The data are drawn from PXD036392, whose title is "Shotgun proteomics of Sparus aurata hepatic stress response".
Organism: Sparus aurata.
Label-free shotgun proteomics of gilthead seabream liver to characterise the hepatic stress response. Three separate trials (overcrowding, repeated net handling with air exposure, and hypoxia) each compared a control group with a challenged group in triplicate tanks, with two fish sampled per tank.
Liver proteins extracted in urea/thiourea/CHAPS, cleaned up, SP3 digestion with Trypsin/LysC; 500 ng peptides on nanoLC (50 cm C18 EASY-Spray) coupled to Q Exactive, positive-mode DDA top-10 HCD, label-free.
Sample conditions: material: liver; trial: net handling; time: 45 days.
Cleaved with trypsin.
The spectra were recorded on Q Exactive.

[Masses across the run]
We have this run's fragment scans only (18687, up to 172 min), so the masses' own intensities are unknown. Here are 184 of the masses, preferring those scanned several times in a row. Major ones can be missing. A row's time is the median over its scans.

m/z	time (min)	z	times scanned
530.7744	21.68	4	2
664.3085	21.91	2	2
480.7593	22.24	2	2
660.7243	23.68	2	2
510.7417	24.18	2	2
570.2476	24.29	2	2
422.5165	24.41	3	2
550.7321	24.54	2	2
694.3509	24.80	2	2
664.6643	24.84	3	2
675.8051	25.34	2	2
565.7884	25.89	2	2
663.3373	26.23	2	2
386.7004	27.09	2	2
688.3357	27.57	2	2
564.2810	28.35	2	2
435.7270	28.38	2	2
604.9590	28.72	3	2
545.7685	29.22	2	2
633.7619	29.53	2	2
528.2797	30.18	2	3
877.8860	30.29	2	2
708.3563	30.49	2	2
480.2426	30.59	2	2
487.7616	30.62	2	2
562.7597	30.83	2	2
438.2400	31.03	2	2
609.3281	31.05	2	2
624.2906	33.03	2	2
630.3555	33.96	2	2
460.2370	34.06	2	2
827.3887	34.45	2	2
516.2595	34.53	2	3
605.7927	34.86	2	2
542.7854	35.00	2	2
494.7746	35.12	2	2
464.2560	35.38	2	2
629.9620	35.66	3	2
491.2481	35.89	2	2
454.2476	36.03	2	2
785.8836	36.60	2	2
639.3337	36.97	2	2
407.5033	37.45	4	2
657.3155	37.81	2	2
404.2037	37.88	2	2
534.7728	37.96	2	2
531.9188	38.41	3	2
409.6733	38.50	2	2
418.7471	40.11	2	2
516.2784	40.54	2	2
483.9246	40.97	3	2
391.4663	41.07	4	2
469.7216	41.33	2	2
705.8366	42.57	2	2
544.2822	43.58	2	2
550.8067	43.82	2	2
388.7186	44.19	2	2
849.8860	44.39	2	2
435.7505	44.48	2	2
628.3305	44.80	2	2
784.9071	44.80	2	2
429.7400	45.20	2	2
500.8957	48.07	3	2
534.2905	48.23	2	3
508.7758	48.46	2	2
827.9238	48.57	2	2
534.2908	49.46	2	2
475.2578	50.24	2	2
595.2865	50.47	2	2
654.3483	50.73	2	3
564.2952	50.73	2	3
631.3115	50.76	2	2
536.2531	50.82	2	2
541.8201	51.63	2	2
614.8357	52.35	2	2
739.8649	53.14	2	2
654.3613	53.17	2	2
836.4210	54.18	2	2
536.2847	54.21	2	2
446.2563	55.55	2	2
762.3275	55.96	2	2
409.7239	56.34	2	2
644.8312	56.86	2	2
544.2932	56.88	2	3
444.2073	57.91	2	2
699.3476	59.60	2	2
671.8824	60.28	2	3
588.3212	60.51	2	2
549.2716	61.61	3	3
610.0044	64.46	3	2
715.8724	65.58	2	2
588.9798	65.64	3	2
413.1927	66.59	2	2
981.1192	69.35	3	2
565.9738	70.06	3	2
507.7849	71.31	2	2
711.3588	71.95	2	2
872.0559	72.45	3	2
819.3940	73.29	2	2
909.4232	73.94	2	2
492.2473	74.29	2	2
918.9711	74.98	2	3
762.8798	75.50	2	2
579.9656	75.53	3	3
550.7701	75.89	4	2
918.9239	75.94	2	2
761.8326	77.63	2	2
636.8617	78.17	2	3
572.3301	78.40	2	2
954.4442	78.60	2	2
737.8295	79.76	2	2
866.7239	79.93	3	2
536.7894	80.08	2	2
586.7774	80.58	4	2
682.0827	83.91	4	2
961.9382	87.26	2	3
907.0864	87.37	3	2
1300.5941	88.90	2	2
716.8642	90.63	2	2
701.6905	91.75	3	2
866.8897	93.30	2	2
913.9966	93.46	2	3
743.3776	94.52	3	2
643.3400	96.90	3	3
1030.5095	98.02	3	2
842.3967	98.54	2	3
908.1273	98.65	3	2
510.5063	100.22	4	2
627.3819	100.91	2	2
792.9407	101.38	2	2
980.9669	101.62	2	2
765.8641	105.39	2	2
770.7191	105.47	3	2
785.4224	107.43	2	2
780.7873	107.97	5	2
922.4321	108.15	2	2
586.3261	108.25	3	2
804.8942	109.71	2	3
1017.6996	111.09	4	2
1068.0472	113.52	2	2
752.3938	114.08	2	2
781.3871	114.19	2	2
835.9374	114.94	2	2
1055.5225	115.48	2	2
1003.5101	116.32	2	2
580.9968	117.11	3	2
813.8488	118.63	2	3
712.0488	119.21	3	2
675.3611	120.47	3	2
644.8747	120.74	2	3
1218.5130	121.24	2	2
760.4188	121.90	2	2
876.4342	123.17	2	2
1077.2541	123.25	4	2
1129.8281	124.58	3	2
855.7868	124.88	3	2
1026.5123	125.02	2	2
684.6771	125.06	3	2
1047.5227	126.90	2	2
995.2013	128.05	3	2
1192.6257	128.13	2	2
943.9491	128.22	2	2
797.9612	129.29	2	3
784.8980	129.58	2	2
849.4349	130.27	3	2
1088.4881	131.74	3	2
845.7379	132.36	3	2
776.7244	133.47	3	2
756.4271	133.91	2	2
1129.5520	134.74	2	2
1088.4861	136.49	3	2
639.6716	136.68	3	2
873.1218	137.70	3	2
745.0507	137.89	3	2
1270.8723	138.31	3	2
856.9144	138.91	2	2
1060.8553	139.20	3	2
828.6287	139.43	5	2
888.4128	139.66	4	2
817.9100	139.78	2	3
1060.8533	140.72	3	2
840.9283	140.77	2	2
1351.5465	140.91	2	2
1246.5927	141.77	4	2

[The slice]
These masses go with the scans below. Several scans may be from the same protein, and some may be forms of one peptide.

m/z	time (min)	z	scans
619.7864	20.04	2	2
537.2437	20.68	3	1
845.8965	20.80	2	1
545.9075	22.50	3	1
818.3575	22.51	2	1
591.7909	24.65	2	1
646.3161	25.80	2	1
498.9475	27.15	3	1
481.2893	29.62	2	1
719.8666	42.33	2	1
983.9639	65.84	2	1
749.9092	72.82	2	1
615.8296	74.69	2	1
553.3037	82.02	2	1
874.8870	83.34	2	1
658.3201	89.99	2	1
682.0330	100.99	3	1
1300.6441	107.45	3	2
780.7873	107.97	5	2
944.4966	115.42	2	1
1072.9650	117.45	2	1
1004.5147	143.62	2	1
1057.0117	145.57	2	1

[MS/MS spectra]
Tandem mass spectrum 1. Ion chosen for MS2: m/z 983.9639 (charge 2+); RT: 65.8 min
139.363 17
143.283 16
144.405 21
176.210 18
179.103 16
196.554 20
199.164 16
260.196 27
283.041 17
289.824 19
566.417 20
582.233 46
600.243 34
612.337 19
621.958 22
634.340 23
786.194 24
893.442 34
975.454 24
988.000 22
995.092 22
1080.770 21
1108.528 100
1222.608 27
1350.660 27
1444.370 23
Assignments: 260.196 = y2, 600.243 = b5-NH3, 634.340 = y6, 893.442 = y8, 975.454 = parent-NH3^2, 1108.528 = y10, 1350.660 = y12
Peptide: QLC[Carbamidomethyl]NTEISQC[Carbamidomethyl]VTTGDIK
Conf.: 0.90

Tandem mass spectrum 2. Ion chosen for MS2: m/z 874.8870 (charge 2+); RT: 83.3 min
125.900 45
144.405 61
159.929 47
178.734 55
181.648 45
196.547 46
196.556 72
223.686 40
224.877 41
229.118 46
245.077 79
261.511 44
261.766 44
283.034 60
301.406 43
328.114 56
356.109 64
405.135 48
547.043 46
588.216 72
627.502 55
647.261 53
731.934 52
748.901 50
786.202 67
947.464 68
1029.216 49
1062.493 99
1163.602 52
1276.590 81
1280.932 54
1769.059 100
Assignments: none
Peptide: no confident match

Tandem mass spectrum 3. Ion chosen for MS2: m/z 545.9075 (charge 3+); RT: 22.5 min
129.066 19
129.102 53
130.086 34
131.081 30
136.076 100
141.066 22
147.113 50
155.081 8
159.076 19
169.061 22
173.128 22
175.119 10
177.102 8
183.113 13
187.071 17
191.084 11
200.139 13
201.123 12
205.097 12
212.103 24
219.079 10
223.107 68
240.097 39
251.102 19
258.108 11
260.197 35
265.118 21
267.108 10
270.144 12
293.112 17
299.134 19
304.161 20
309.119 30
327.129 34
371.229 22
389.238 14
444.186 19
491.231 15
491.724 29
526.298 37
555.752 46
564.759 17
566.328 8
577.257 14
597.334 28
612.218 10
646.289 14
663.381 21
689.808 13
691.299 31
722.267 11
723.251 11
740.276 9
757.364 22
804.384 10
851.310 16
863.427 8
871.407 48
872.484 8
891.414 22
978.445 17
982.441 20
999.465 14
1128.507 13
Assignments: 129.066 = int(GA), 129.102 = y1-H2O, 130.086 = y1-NH3, 136.076 = immonium Y, 147.113 = y1, 159.076 = a2, 169.061 = b2-H2O, 187.071 = b2, 223.107 = int(SY-CO), 240.097 = b3-H2O, 251.102 = int(SY), 258.108 = b3, 260.197 = y2, 265.118 = int(YE-CO), 267.108 = int(HE), 293.112 = int(YE), 327.129 = b4-H2O, 371.229 = y3-H2O, 389.238 = y3, 491.231 = y8-H2O^2, 491.724 = y8-NH3^2, 526.298 = y4, 555.752 = y9-H2O^2, 564.759 = y9^2, 597.334 = y5, 646.289 = y10^2, 689.808 = y11^2, 757.364 = y6, 871.407 = y7, 982.441 = y8-NH3, 999.465 = y8, 1128.507 = y9
Peptide: EGASYEQNC[Carbamidomethyl]AHELK
Conf.: 0.99

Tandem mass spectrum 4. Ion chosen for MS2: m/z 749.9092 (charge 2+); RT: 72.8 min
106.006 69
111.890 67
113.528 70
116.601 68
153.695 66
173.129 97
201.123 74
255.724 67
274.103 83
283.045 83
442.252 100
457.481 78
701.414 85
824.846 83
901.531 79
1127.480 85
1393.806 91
Assignments: 173.129 = a2, 201.123 = b2, 274.103 = int(TGD), 701.414 = y7, 901.531 = y9
Peptide: VTGDPGATVGLVAVDK
Conf.: 0.60

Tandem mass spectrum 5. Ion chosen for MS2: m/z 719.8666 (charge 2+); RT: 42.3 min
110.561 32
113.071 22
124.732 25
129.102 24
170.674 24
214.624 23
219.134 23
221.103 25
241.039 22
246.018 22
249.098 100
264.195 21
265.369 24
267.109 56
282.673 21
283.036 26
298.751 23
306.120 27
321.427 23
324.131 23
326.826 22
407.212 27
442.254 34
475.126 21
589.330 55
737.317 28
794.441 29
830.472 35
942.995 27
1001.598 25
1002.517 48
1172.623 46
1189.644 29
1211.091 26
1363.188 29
Assignments: 129.102 = y1-H2O, 249.098 = b2-H2O, 267.109 = b2, 306.120 = b3-H2O, 324.131 = b3, 589.330 = y6, 737.317 = b7, 830.472 = y8, 1002.517 = y10, 1172.623 = y12
Peptide: EHGLGDQIGLGSQK
Conf.: 0.90

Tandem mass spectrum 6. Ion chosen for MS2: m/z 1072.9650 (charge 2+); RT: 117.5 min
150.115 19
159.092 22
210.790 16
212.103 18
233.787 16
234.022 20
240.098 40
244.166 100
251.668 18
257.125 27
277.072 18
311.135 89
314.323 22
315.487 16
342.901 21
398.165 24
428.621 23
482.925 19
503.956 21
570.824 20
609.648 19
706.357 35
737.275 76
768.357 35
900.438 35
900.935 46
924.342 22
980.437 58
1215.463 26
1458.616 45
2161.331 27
Assignments: 240.098 = b2-NH3, 244.166 = y2, 257.125 = b2, 311.135 = b3-NH3, 398.165 = b4-NH3, 737.275 = int(PDFDFD), 768.357 = y6, 980.437 = y8
Peptide: QQASC[Carbamidomethyl]LGFSGEPDFDFDPK
Conf.: 0.60

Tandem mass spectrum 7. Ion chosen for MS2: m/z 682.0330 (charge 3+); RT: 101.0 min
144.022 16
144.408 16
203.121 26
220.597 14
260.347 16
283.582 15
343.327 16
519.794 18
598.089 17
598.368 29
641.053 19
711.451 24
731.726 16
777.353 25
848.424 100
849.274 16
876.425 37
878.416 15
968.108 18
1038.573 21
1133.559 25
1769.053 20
Assignments: 598.368 = b6, 711.451 = b7, 777.353 = y7, 848.424 = b16-NH3^2, 876.425 = y8, 1038.573 = b10-NH3
Peptide: RTVIAGLEQSLVGVC[Carbamidomethyl]EGQK
Conf.: 0.60

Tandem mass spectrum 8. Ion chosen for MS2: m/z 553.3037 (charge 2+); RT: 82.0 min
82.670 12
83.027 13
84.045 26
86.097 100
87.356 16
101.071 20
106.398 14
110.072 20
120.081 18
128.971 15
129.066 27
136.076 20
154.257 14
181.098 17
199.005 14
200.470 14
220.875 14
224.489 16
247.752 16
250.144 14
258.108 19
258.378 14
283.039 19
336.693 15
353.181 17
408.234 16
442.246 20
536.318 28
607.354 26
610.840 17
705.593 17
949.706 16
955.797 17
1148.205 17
Assignments: 84.045 = immonium E-H2O, 86.097 = immonium L/I, 101.071 = immonium Q, 120.081 = immonium F, 258.108 = b2, 353.181 = b3-H2O, 536.318 = y4, 607.354 = y5
Peptide: EQLQALFTR
Conf.: 0.90

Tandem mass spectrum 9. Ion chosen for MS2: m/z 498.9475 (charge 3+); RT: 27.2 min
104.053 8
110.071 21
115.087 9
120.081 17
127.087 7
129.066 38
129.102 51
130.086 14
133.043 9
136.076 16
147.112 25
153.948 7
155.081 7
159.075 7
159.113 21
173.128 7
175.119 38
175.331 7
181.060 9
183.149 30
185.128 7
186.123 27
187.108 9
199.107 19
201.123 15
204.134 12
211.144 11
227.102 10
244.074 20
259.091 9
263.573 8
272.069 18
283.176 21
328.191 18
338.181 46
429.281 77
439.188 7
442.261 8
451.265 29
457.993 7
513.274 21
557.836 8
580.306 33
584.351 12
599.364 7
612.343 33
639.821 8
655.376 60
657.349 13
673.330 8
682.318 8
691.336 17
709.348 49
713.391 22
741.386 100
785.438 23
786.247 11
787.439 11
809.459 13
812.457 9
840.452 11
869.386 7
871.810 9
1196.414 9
Assignments: 127.087 = b2-NH3^2, 129.102 = y1-H2O, 130.086 = y1-NH3, 147.112 = y1, 283.176 = int(PGK), 328.191 = y6^2, 429.281 = y4, 513.274 = b5, 584.351 = a6, 612.343 = b6, 655.376 = y6, 713.391 = a7, 741.386 = b7, 812.457 = a8, 840.452 = b8
Peptide: LRDAGVEVPEPGKK
Conf.: 0.90

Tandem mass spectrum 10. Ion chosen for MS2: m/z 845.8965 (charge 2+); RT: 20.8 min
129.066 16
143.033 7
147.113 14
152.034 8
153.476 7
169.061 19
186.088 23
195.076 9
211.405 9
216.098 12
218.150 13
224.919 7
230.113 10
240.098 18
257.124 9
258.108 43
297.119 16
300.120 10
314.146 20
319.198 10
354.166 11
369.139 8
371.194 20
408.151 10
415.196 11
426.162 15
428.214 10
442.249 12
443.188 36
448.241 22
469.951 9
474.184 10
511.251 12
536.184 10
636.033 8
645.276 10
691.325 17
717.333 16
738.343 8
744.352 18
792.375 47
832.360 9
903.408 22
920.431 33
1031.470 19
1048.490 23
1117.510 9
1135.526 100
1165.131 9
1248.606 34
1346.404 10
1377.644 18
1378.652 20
Assignments: 147.113 = y1, 169.061 = b2-NH3, 186.088 = b2, 216.098 = int(SQ), 218.150 = y2, 230.113 = int(QT), 240.098 = int(QE-H2O), 257.124 = int(QQ), 258.108 = int(QE), 297.119 = b3-NH3, 314.146 = b3, 319.198 = y3, 371.194 = int(QEL), 415.196 = a4, 426.162 = b4-NH3, 443.188 = b4, 448.241 = y4, 474.184 = int(TNEE), 691.325 = y6, 744.352 = y13-H2O^2, 792.375 = y7, 903.408 = y8-NH3, 920.431 = y8, 1031.470 = y9-NH3, 1048.490 = y9, 1117.510 = y10-H2O, 1135.526 = y10, 1248.606 = y11, 1377.644 = y12, 1378.652 = y12+i
Peptide: GQQELSQQTNEETAK
Conf.: 0.99

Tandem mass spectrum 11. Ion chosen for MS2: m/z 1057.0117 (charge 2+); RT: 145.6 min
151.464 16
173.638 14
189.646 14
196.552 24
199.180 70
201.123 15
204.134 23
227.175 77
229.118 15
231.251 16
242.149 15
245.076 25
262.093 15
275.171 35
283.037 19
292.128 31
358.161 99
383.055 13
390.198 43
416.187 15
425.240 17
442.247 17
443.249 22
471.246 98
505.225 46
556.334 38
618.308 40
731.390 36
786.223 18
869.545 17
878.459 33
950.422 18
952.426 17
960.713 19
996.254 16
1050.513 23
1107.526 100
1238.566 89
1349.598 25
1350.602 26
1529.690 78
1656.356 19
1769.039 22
Assignments: 199.180 = a2, 201.123 = int(DI-CO), 204.134 = y2, 227.175 = b2, 229.118 = int(DI), 245.076 = int(ED), 275.171 = y3, 292.128 = int(YQ), 358.161 = int(LED), 390.198 = y4, 443.249 = a4, 471.246 = b4, 505.225 = y5, 618.308 = y6, 731.390 = y7, 878.459 = y8, 1050.513 = y10, 1107.526 = y11, 1238.566 = y12, 1349.598 = y13-NH3, 1350.602 = y13-NH3+i, 1529.690 = y14
Peptide: LLEDIYQMGGDFLLDDAGK
Conf.: 0.99

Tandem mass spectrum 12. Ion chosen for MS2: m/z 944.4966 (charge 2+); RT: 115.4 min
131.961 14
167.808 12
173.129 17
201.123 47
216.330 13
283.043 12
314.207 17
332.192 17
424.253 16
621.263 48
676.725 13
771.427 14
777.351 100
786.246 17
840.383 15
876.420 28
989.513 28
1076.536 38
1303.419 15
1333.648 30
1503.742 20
Assignments: 173.129 = a2, 201.123 = b2, 314.207 = b3, 332.192 = y3, 424.253 = b5-H2O, 621.263 = y5, 777.351 = y7, 876.420 = y8, 989.513 = y9, 1076.536 = y10, 1333.648 = y12, 1503.742 = y14
Peptide: TVIAGLEQSLVGVC[Carbamidomethyl]EGQK
Conf.: 0.99

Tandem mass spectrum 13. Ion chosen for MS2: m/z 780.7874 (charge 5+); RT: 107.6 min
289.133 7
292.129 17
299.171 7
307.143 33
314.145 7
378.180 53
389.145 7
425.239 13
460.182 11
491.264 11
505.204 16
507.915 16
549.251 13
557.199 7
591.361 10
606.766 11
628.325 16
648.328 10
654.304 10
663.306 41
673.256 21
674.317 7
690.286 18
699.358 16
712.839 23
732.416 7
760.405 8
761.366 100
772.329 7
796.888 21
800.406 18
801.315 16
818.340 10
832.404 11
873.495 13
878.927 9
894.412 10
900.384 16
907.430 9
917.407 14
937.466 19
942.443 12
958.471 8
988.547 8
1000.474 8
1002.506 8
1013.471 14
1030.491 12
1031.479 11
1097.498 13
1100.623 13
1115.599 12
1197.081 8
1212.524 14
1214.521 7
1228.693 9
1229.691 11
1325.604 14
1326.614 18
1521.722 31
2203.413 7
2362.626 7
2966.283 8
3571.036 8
Assignments: 289.133 = y2-H2O, 292.129 = int(AGY), 299.171 = int(AQV), 307.143 = y2, 314.145 = int(NAQ), 378.180 = y3, 389.145 = int(LDC[Carbamidomethyl]), 425.239 = int(PVLD), 491.264 = y4, 505.204 = b5, 507.915 = y13^3, 549.251 = y9^2, 606.766 = y10^2, 628.325 = y5, 654.304 = y11-H2O^2, 663.306 = y11^2, 673.256 = b7-NH3, 690.286 = b7, 699.358 = y6, 712.839 = y12^2, 761.366 = y13^2, 796.888 = y14^2, 800.406 = y7, 801.315 = b8-NH3, 818.340 = b8, 900.384 = b9-NH3, 917.407 = b9, 937.466 = y8, 942.443 = y17^2, 1013.471 = b10-NH3, 1030.491 = b10, 1097.498 = y9, 1197.081 = y22^2, 1212.524 = y10, 1325.604 = y11, 1326.614 = y11+i, 1521.722 = y13
Peptide: GADNFNAQVIILNHPGQINAGYAPVLDC[Carbamidomethyl]HTAHIAC[Carbamidomethyl]K
Conf.: 0.99

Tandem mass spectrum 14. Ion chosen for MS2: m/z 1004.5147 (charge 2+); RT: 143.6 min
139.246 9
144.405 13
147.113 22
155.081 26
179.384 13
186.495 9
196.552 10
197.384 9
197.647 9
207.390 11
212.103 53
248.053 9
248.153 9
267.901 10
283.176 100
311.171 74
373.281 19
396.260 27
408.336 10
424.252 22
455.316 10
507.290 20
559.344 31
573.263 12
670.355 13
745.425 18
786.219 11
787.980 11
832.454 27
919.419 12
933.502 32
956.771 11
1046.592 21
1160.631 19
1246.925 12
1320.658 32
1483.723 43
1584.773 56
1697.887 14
Assignments: 147.113 = y1, 155.081 = b2, 212.103 = b3, 283.176 = a4, 311.171 = b4, 373.281 = y3, 396.260 = a5, 424.252 = b5, 507.290 = b6-H2O, 559.344 = y5, 670.355 = b7-H2O, 745.425 = y6, 832.454 = y7, 933.502 = y8, 1046.592 = y9, 1160.631 = y10, 1320.658 = y11, 1483.723 = y12, 1584.773 = y13
Peptide: PGGVLTYC[Carbamidomethyl]NLTSWGELLK
Conf.: 0.99

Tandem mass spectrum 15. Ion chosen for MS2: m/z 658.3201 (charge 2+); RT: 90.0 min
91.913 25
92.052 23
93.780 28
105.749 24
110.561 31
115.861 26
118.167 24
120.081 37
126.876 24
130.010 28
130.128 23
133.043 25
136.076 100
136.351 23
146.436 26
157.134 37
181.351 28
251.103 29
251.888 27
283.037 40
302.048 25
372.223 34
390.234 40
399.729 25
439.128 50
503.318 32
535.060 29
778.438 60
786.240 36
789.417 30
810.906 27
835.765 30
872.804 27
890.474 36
Assignments: 120.081 = immonium F, 133.043 = immonium C(cam), 136.076 = immonium Y, 251.103 = a2, 372.223 = y4-H2O, 390.234 = y4, 439.128 = b3, 503.318 = y5, 778.438 = y7
Peptide: YDC[Carbamidomethyl]VFQLSGVK
Conf.: 0.90

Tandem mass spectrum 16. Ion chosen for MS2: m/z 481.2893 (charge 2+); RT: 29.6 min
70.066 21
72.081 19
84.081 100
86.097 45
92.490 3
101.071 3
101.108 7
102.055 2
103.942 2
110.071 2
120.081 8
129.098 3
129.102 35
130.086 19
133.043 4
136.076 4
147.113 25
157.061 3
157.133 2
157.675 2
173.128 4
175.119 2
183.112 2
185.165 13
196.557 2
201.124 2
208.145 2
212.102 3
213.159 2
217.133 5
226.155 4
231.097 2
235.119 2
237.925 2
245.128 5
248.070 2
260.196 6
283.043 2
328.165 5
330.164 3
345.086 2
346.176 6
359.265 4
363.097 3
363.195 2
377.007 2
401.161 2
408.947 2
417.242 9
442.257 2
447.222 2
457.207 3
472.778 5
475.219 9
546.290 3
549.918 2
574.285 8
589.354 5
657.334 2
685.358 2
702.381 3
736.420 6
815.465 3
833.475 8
Assignments: 70.066 = immonium P, 72.081 = immonium V, 84.081 = immonium K-NH3, 86.097 = immonium L/I, 101.108 = a1, 102.055 = immonium E, 120.081 = immonium F, 129.102 = y1-H2O, 130.086 = y1-NH3, 147.113 = y1, 185.165 = int(VI-CO), 208.145 = b2-H2O, 213.159 = int(VI), 217.133 = int(PF-CO), 226.155 = b2, 231.097 = int(TE), 245.128 = int(PF), 260.196 = y2, 328.165 = int(PFT-H2O), 330.164 = int(TEV), 346.176 = int(PFT), 359.265 = y3, 417.242 = y7^2, 472.778 = parent-NH3^2, 475.219 = int(PFTE), 574.285 = int(PFTEV), 589.354 = y5, 685.358 = b6-NH3, 702.381 = b6, 736.420 = y6, 815.465 = b7, 833.475 = y7
Peptide: KPFTEVIK
Conf.: 0.99

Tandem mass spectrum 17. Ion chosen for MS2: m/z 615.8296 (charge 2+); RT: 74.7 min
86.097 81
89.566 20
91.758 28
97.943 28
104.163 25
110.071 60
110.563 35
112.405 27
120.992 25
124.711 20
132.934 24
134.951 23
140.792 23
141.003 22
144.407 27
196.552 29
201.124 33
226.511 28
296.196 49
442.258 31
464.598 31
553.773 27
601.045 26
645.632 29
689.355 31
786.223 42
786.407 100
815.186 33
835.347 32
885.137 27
Assignments: 86.097 = immonium L/I, 201.124 = b2, 296.196 = b3-H2O, 689.355 = y7, 786.407 = y8
Peptide: ISIMPGGGITER
Conf.: 0.90

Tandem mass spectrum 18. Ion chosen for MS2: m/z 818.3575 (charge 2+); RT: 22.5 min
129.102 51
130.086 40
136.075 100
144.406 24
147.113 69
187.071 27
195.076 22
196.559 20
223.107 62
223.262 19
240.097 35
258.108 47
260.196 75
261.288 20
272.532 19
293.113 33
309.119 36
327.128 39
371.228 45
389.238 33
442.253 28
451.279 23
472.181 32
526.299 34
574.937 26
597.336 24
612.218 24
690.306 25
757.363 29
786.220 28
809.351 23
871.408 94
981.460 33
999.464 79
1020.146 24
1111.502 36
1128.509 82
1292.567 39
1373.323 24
Same neutral mass as scan 3, in a different charge state and at about the same time. Shared peaks include that scan's y2, y3, y4, y5, y6, y7, y8 and y9.
Assignments: 129.102 = y1-H2O, 130.086 = y1-NH3, 136.075 = immonium Y, 147.113 = y1, 187.071 = b2, 240.097 = b3-H2O, 258.108 = b3, 260.196 = y2, 293.113 = int(YE), 327.128 = b4-H2O, 371.228 = y3-H2O, 389.238 = y3, 526.299 = y4, 597.336 = y5, 757.363 = y6, 809.351 = parent-H2O^2, 871.408 = y7, 981.460 = y8-H2O, 999.464 = y8, 1128.509 = y9
Peptide: EGASYEQNC[Carbamidomethyl]AHELK
Conf.: 0.99

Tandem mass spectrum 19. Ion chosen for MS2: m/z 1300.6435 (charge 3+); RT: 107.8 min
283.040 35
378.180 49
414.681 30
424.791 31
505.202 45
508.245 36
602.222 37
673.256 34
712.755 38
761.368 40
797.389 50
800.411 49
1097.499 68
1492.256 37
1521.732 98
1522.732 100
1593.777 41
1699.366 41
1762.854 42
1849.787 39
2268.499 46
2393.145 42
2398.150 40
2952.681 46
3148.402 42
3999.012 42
Same neutral mass as scan 13, at another charge and at about the same time. Recurring here: scan 13's b5, y3, y7, y9, y13 and y13^2.
Assignments: 378.180 = y3, 505.202 = b5, 602.222 = b6-NH3, 673.256 = b7-NH3, 761.368 = y13^2, 800.411 = y7, 1097.499 = y9, 1492.256 = y27^2, 1521.732 = y13, 1522.732 = y13+i, 2393.145 = y22
Peptide: GADNFNAQVIILNHPGQINAGYAPVLDC[Carbamidomethyl]HTAHIAC[Carbamidomethyl]K
Conf.: 0.60

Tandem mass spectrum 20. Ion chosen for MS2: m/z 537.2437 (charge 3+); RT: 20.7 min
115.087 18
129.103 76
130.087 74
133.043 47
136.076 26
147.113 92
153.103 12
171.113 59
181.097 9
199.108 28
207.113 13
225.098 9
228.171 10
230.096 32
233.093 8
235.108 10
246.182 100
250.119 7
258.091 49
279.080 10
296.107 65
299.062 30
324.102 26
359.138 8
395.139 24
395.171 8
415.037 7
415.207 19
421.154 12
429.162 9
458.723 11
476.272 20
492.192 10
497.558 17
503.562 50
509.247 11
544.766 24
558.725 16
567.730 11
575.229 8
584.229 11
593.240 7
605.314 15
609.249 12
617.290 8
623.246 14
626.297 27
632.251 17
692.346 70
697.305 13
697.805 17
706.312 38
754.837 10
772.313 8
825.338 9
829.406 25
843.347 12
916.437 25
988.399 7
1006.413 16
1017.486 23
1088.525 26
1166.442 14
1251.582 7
Assignments: 129.103 = y1-H2O, 130.087 = y1-NH3, 133.043 = immonium C(cam), 136.076 = immonium Y, 147.113 = y1, 171.113 = a2, 181.097 = b2-H2O, 199.108 = b2, 207.113 = int(YA-CO), 225.098 = int(SH), 228.171 = y2-H2O, 230.096 = int(PC[Carbamidomethyl]-CO), 235.108 = int(YA), 246.182 = y2, 258.091 = int(PC[Carbamidomethyl]), 296.107 = int(C[Carbamidomethyl]Y-CO), 324.102 = int(C[Carbamidomethyl]Y), 359.138 = b3, 395.139 = int(C[Carbamidomethyl]YA), 415.207 = y7^2, 421.154 = int(PC[Carbamidomethyl]Y), 458.723 = y8^2, 476.272 = y4, 492.192 = int(PC[Carbamidomethyl]YA), 503.562 = y13^3, 509.247 = y9^2, 544.766 = y10^2, 558.725 = b10-H2O^2, 567.730 = b10^2, 575.229 = b5-H2O, 593.240 = b5, 605.314 = y5, 609.249 = b11-H2O^2, 617.290 = y11-H2O^2, 626.297 = y11^2, 692.346 = y6, 697.305 = y12-H2O^2, 697.805 = y12-NH3^2, 706.312 = y12^2, 754.837 = y13^2, 829.406 = y7, 916.437 = y8, 1017.486 = y9, 1088.525 = y10, 1251.582 = y11
Peptide: TPC[Carbamidomethyl]YATSHSETEVK
Conf.: 0.75

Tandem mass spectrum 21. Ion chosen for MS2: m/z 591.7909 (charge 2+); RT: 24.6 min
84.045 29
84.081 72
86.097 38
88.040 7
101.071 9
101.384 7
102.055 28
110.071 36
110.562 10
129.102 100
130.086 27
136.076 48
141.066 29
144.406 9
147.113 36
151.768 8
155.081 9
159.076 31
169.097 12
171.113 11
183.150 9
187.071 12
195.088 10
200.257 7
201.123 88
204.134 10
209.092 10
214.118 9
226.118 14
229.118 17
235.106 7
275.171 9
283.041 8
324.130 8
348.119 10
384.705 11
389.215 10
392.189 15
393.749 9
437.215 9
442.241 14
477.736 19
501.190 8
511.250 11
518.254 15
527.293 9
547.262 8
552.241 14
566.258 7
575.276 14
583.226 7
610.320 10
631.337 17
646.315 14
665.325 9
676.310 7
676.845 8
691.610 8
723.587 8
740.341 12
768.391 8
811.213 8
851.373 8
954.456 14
Assignments: 84.045 = immonium E-H2O, 84.081 = immonium K-NH3, 86.097 = immonium L/I, 88.040 = a1, 102.055 = immonium E, 110.071 = immonium H, 129.102 = y1-H2O, 130.086 = y1-NH3, 147.113 = y1, 201.123 = a2, 229.118 = b2, 324.130 = int(EGH), 384.705 = y7^2, 389.215 = y4, 437.215 = int(IEGH), 477.736 = y9^2, 518.254 = y5, 552.241 = b5, 631.337 = y6, 665.325 = b6, 768.391 = y7, 851.373 = b8, 954.456 = y9
Peptide: DIEGHIEGANK
Conf.: 0.99

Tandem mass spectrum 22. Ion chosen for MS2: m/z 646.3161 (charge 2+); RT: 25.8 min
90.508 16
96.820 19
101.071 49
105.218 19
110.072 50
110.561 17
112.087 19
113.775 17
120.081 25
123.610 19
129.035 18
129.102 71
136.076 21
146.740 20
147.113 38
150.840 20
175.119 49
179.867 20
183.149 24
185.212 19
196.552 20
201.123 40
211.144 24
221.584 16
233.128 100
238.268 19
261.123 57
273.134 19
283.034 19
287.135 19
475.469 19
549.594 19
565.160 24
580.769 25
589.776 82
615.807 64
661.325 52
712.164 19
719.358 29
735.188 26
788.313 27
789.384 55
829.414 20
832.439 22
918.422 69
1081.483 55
Assignments: 101.071 = immonium Q, 112.087 = immonium R-NH3, 136.076 = immonium Y, 175.119 = y1, 183.149 = a2, 211.144 = b2, 580.769 = y9-H2O^2, 589.776 = y9^2, 661.325 = y5, 789.384 = y6, 918.422 = y7, 1081.483 = y8
Peptide: IPYEQTEQQR
Conf.: 0.99

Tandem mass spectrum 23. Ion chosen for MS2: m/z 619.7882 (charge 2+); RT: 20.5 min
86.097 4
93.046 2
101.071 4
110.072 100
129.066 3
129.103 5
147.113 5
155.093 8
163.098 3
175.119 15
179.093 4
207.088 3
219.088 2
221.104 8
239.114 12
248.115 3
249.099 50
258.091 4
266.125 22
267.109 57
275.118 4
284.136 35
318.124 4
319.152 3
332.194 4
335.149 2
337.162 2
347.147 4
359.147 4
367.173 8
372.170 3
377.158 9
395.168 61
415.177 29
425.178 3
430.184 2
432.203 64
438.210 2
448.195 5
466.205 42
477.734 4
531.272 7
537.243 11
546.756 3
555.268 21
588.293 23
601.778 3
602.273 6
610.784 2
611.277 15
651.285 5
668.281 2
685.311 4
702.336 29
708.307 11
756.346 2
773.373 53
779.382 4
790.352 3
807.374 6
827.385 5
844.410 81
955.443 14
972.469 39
Assignments: 101.071 = immonium Q, 110.072 = immonium H, 175.119 = y1, 239.114 = a2, 249.099 = b2-H2O, 258.091 = int(PC[Carbamidomethyl]), 266.125 = int(HQ), 267.109 = b2, 318.124 = y2-NH3, 335.149 = y2, 337.162 = int(HQA), 367.173 = a3, 377.158 = b3-H2O, 395.168 = b3, 415.177 = y3-NH3, 432.203 = y3, 438.210 = a4, 448.195 = b4-H2O, 466.205 = b4, 531.272 = y4, 537.243 = b5, 546.756 = y10-NH3^2, 555.268 = y10^2, 588.293 = y5, 610.784 = parent-H2O^2, 611.277 = parent-NH3^2, 651.285 = b6, 685.311 = y6-NH3, 702.336 = y6, 708.307 = b7, 756.346 = y7-NH3, 773.373 = y7, 779.382 = a8, 790.352 = b8-NH3, 807.374 = b8, 827.385 = y8-NH3, 844.410 = y8, 955.443 = y9-NH3, 972.469 = y9
Peptide: [Acetyl]-SHQAANGVPC[Carbamidomethyl]R
Conf.: 0.99

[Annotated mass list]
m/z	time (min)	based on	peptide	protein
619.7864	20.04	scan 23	[Acetyl]-SHQAANGVPC[Carbamidomethyl]R	alanine transaminase (B6A7X7)
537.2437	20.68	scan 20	TPC[Carbamidomethyl]YATSHSETEVK (uncertain)	-
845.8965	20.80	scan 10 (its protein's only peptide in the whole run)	GQQELSQQTNEETAK	CGNL1 (rests on one peptide)
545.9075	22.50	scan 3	EGASYEQNC[Carbamidomethyl]AHELK	NDUFB10
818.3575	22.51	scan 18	EGASYEQNC[Carbamidomethyl]AHELK	NDUFB10
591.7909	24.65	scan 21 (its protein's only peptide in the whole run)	DIEGHIEGANK	MYH10 (rests on one peptide)
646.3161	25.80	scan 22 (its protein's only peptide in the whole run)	IPYEQTEQQR	LPIN3 (rests on one peptide)
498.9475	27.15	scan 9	LRDAGVEVPEPGKK	BCAP31
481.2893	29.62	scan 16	KPFTEVIK	alanine transaminase (B6A7X7)
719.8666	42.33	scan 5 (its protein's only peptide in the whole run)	EHGLGDQIGLGSQK	TMEM205 (rests on one peptide)
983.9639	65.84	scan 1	QLC[Carbamidomethyl]NTEISQC[Carbamidomethyl]VTTGDIK	hnmt
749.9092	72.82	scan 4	VTGDPGATVGLVAVDK (uncertain)	Complement C3-like (A0A671XQY0), if the peptide is right
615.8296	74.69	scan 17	ISIMPGGGITER	CUTC
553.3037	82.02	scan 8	EQLQALFTR	Sulfurtransferase (A0A671WCE7)
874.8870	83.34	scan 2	unlabelled	-
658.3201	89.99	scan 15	YDC[Carbamidomethyl]VFQLSGVK	Ig-like domain-containing protein (A0A671XNF0)
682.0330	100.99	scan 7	RTVIAGLEQSLVGVC[Carbamidomethyl]EGQK (uncertain)	fkbp11, if the peptide is right
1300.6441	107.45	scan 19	GADNFNAQVIILNHPGQINAGYAPVLDC[Carbamidomethyl]HTAHIAC[Carbamidomethyl]K (uncertain)	Elongation factor 1-alpha (A0A671YVJ2), if the peptide is right
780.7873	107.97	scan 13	GADNFNAQVIILNHPGQINAGYAPVLDC[Carbamidomethyl]HTAHIAC[Carbamidomethyl]K	Elongation factor 1-alpha (A0A671YVJ2)
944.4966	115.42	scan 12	TVIAGLEQSLVGVC[Carbamidomethyl]EGQK	fkbp11
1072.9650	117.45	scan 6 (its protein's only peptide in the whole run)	QQASC[Carbamidomethyl]LGFSGEPDFDFDPK (uncertain)	Uncharacterized LOC115580777 (A0A671W0E8), if the peptide is right (rests on one peptide)
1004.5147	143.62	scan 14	PGGVLTYC[Carbamidomethyl]NLTSWGELLK	GAMT
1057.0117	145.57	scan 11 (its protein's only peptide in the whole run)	LLEDIYQMGGDFLLDDAGK	selenol (rests on one peptide)

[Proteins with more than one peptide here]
- Scans 16 and 23: 2 peptides of alanine transaminase (B6A7X7). These scans cover residues 25-35 and 76-83 of its 514 residues.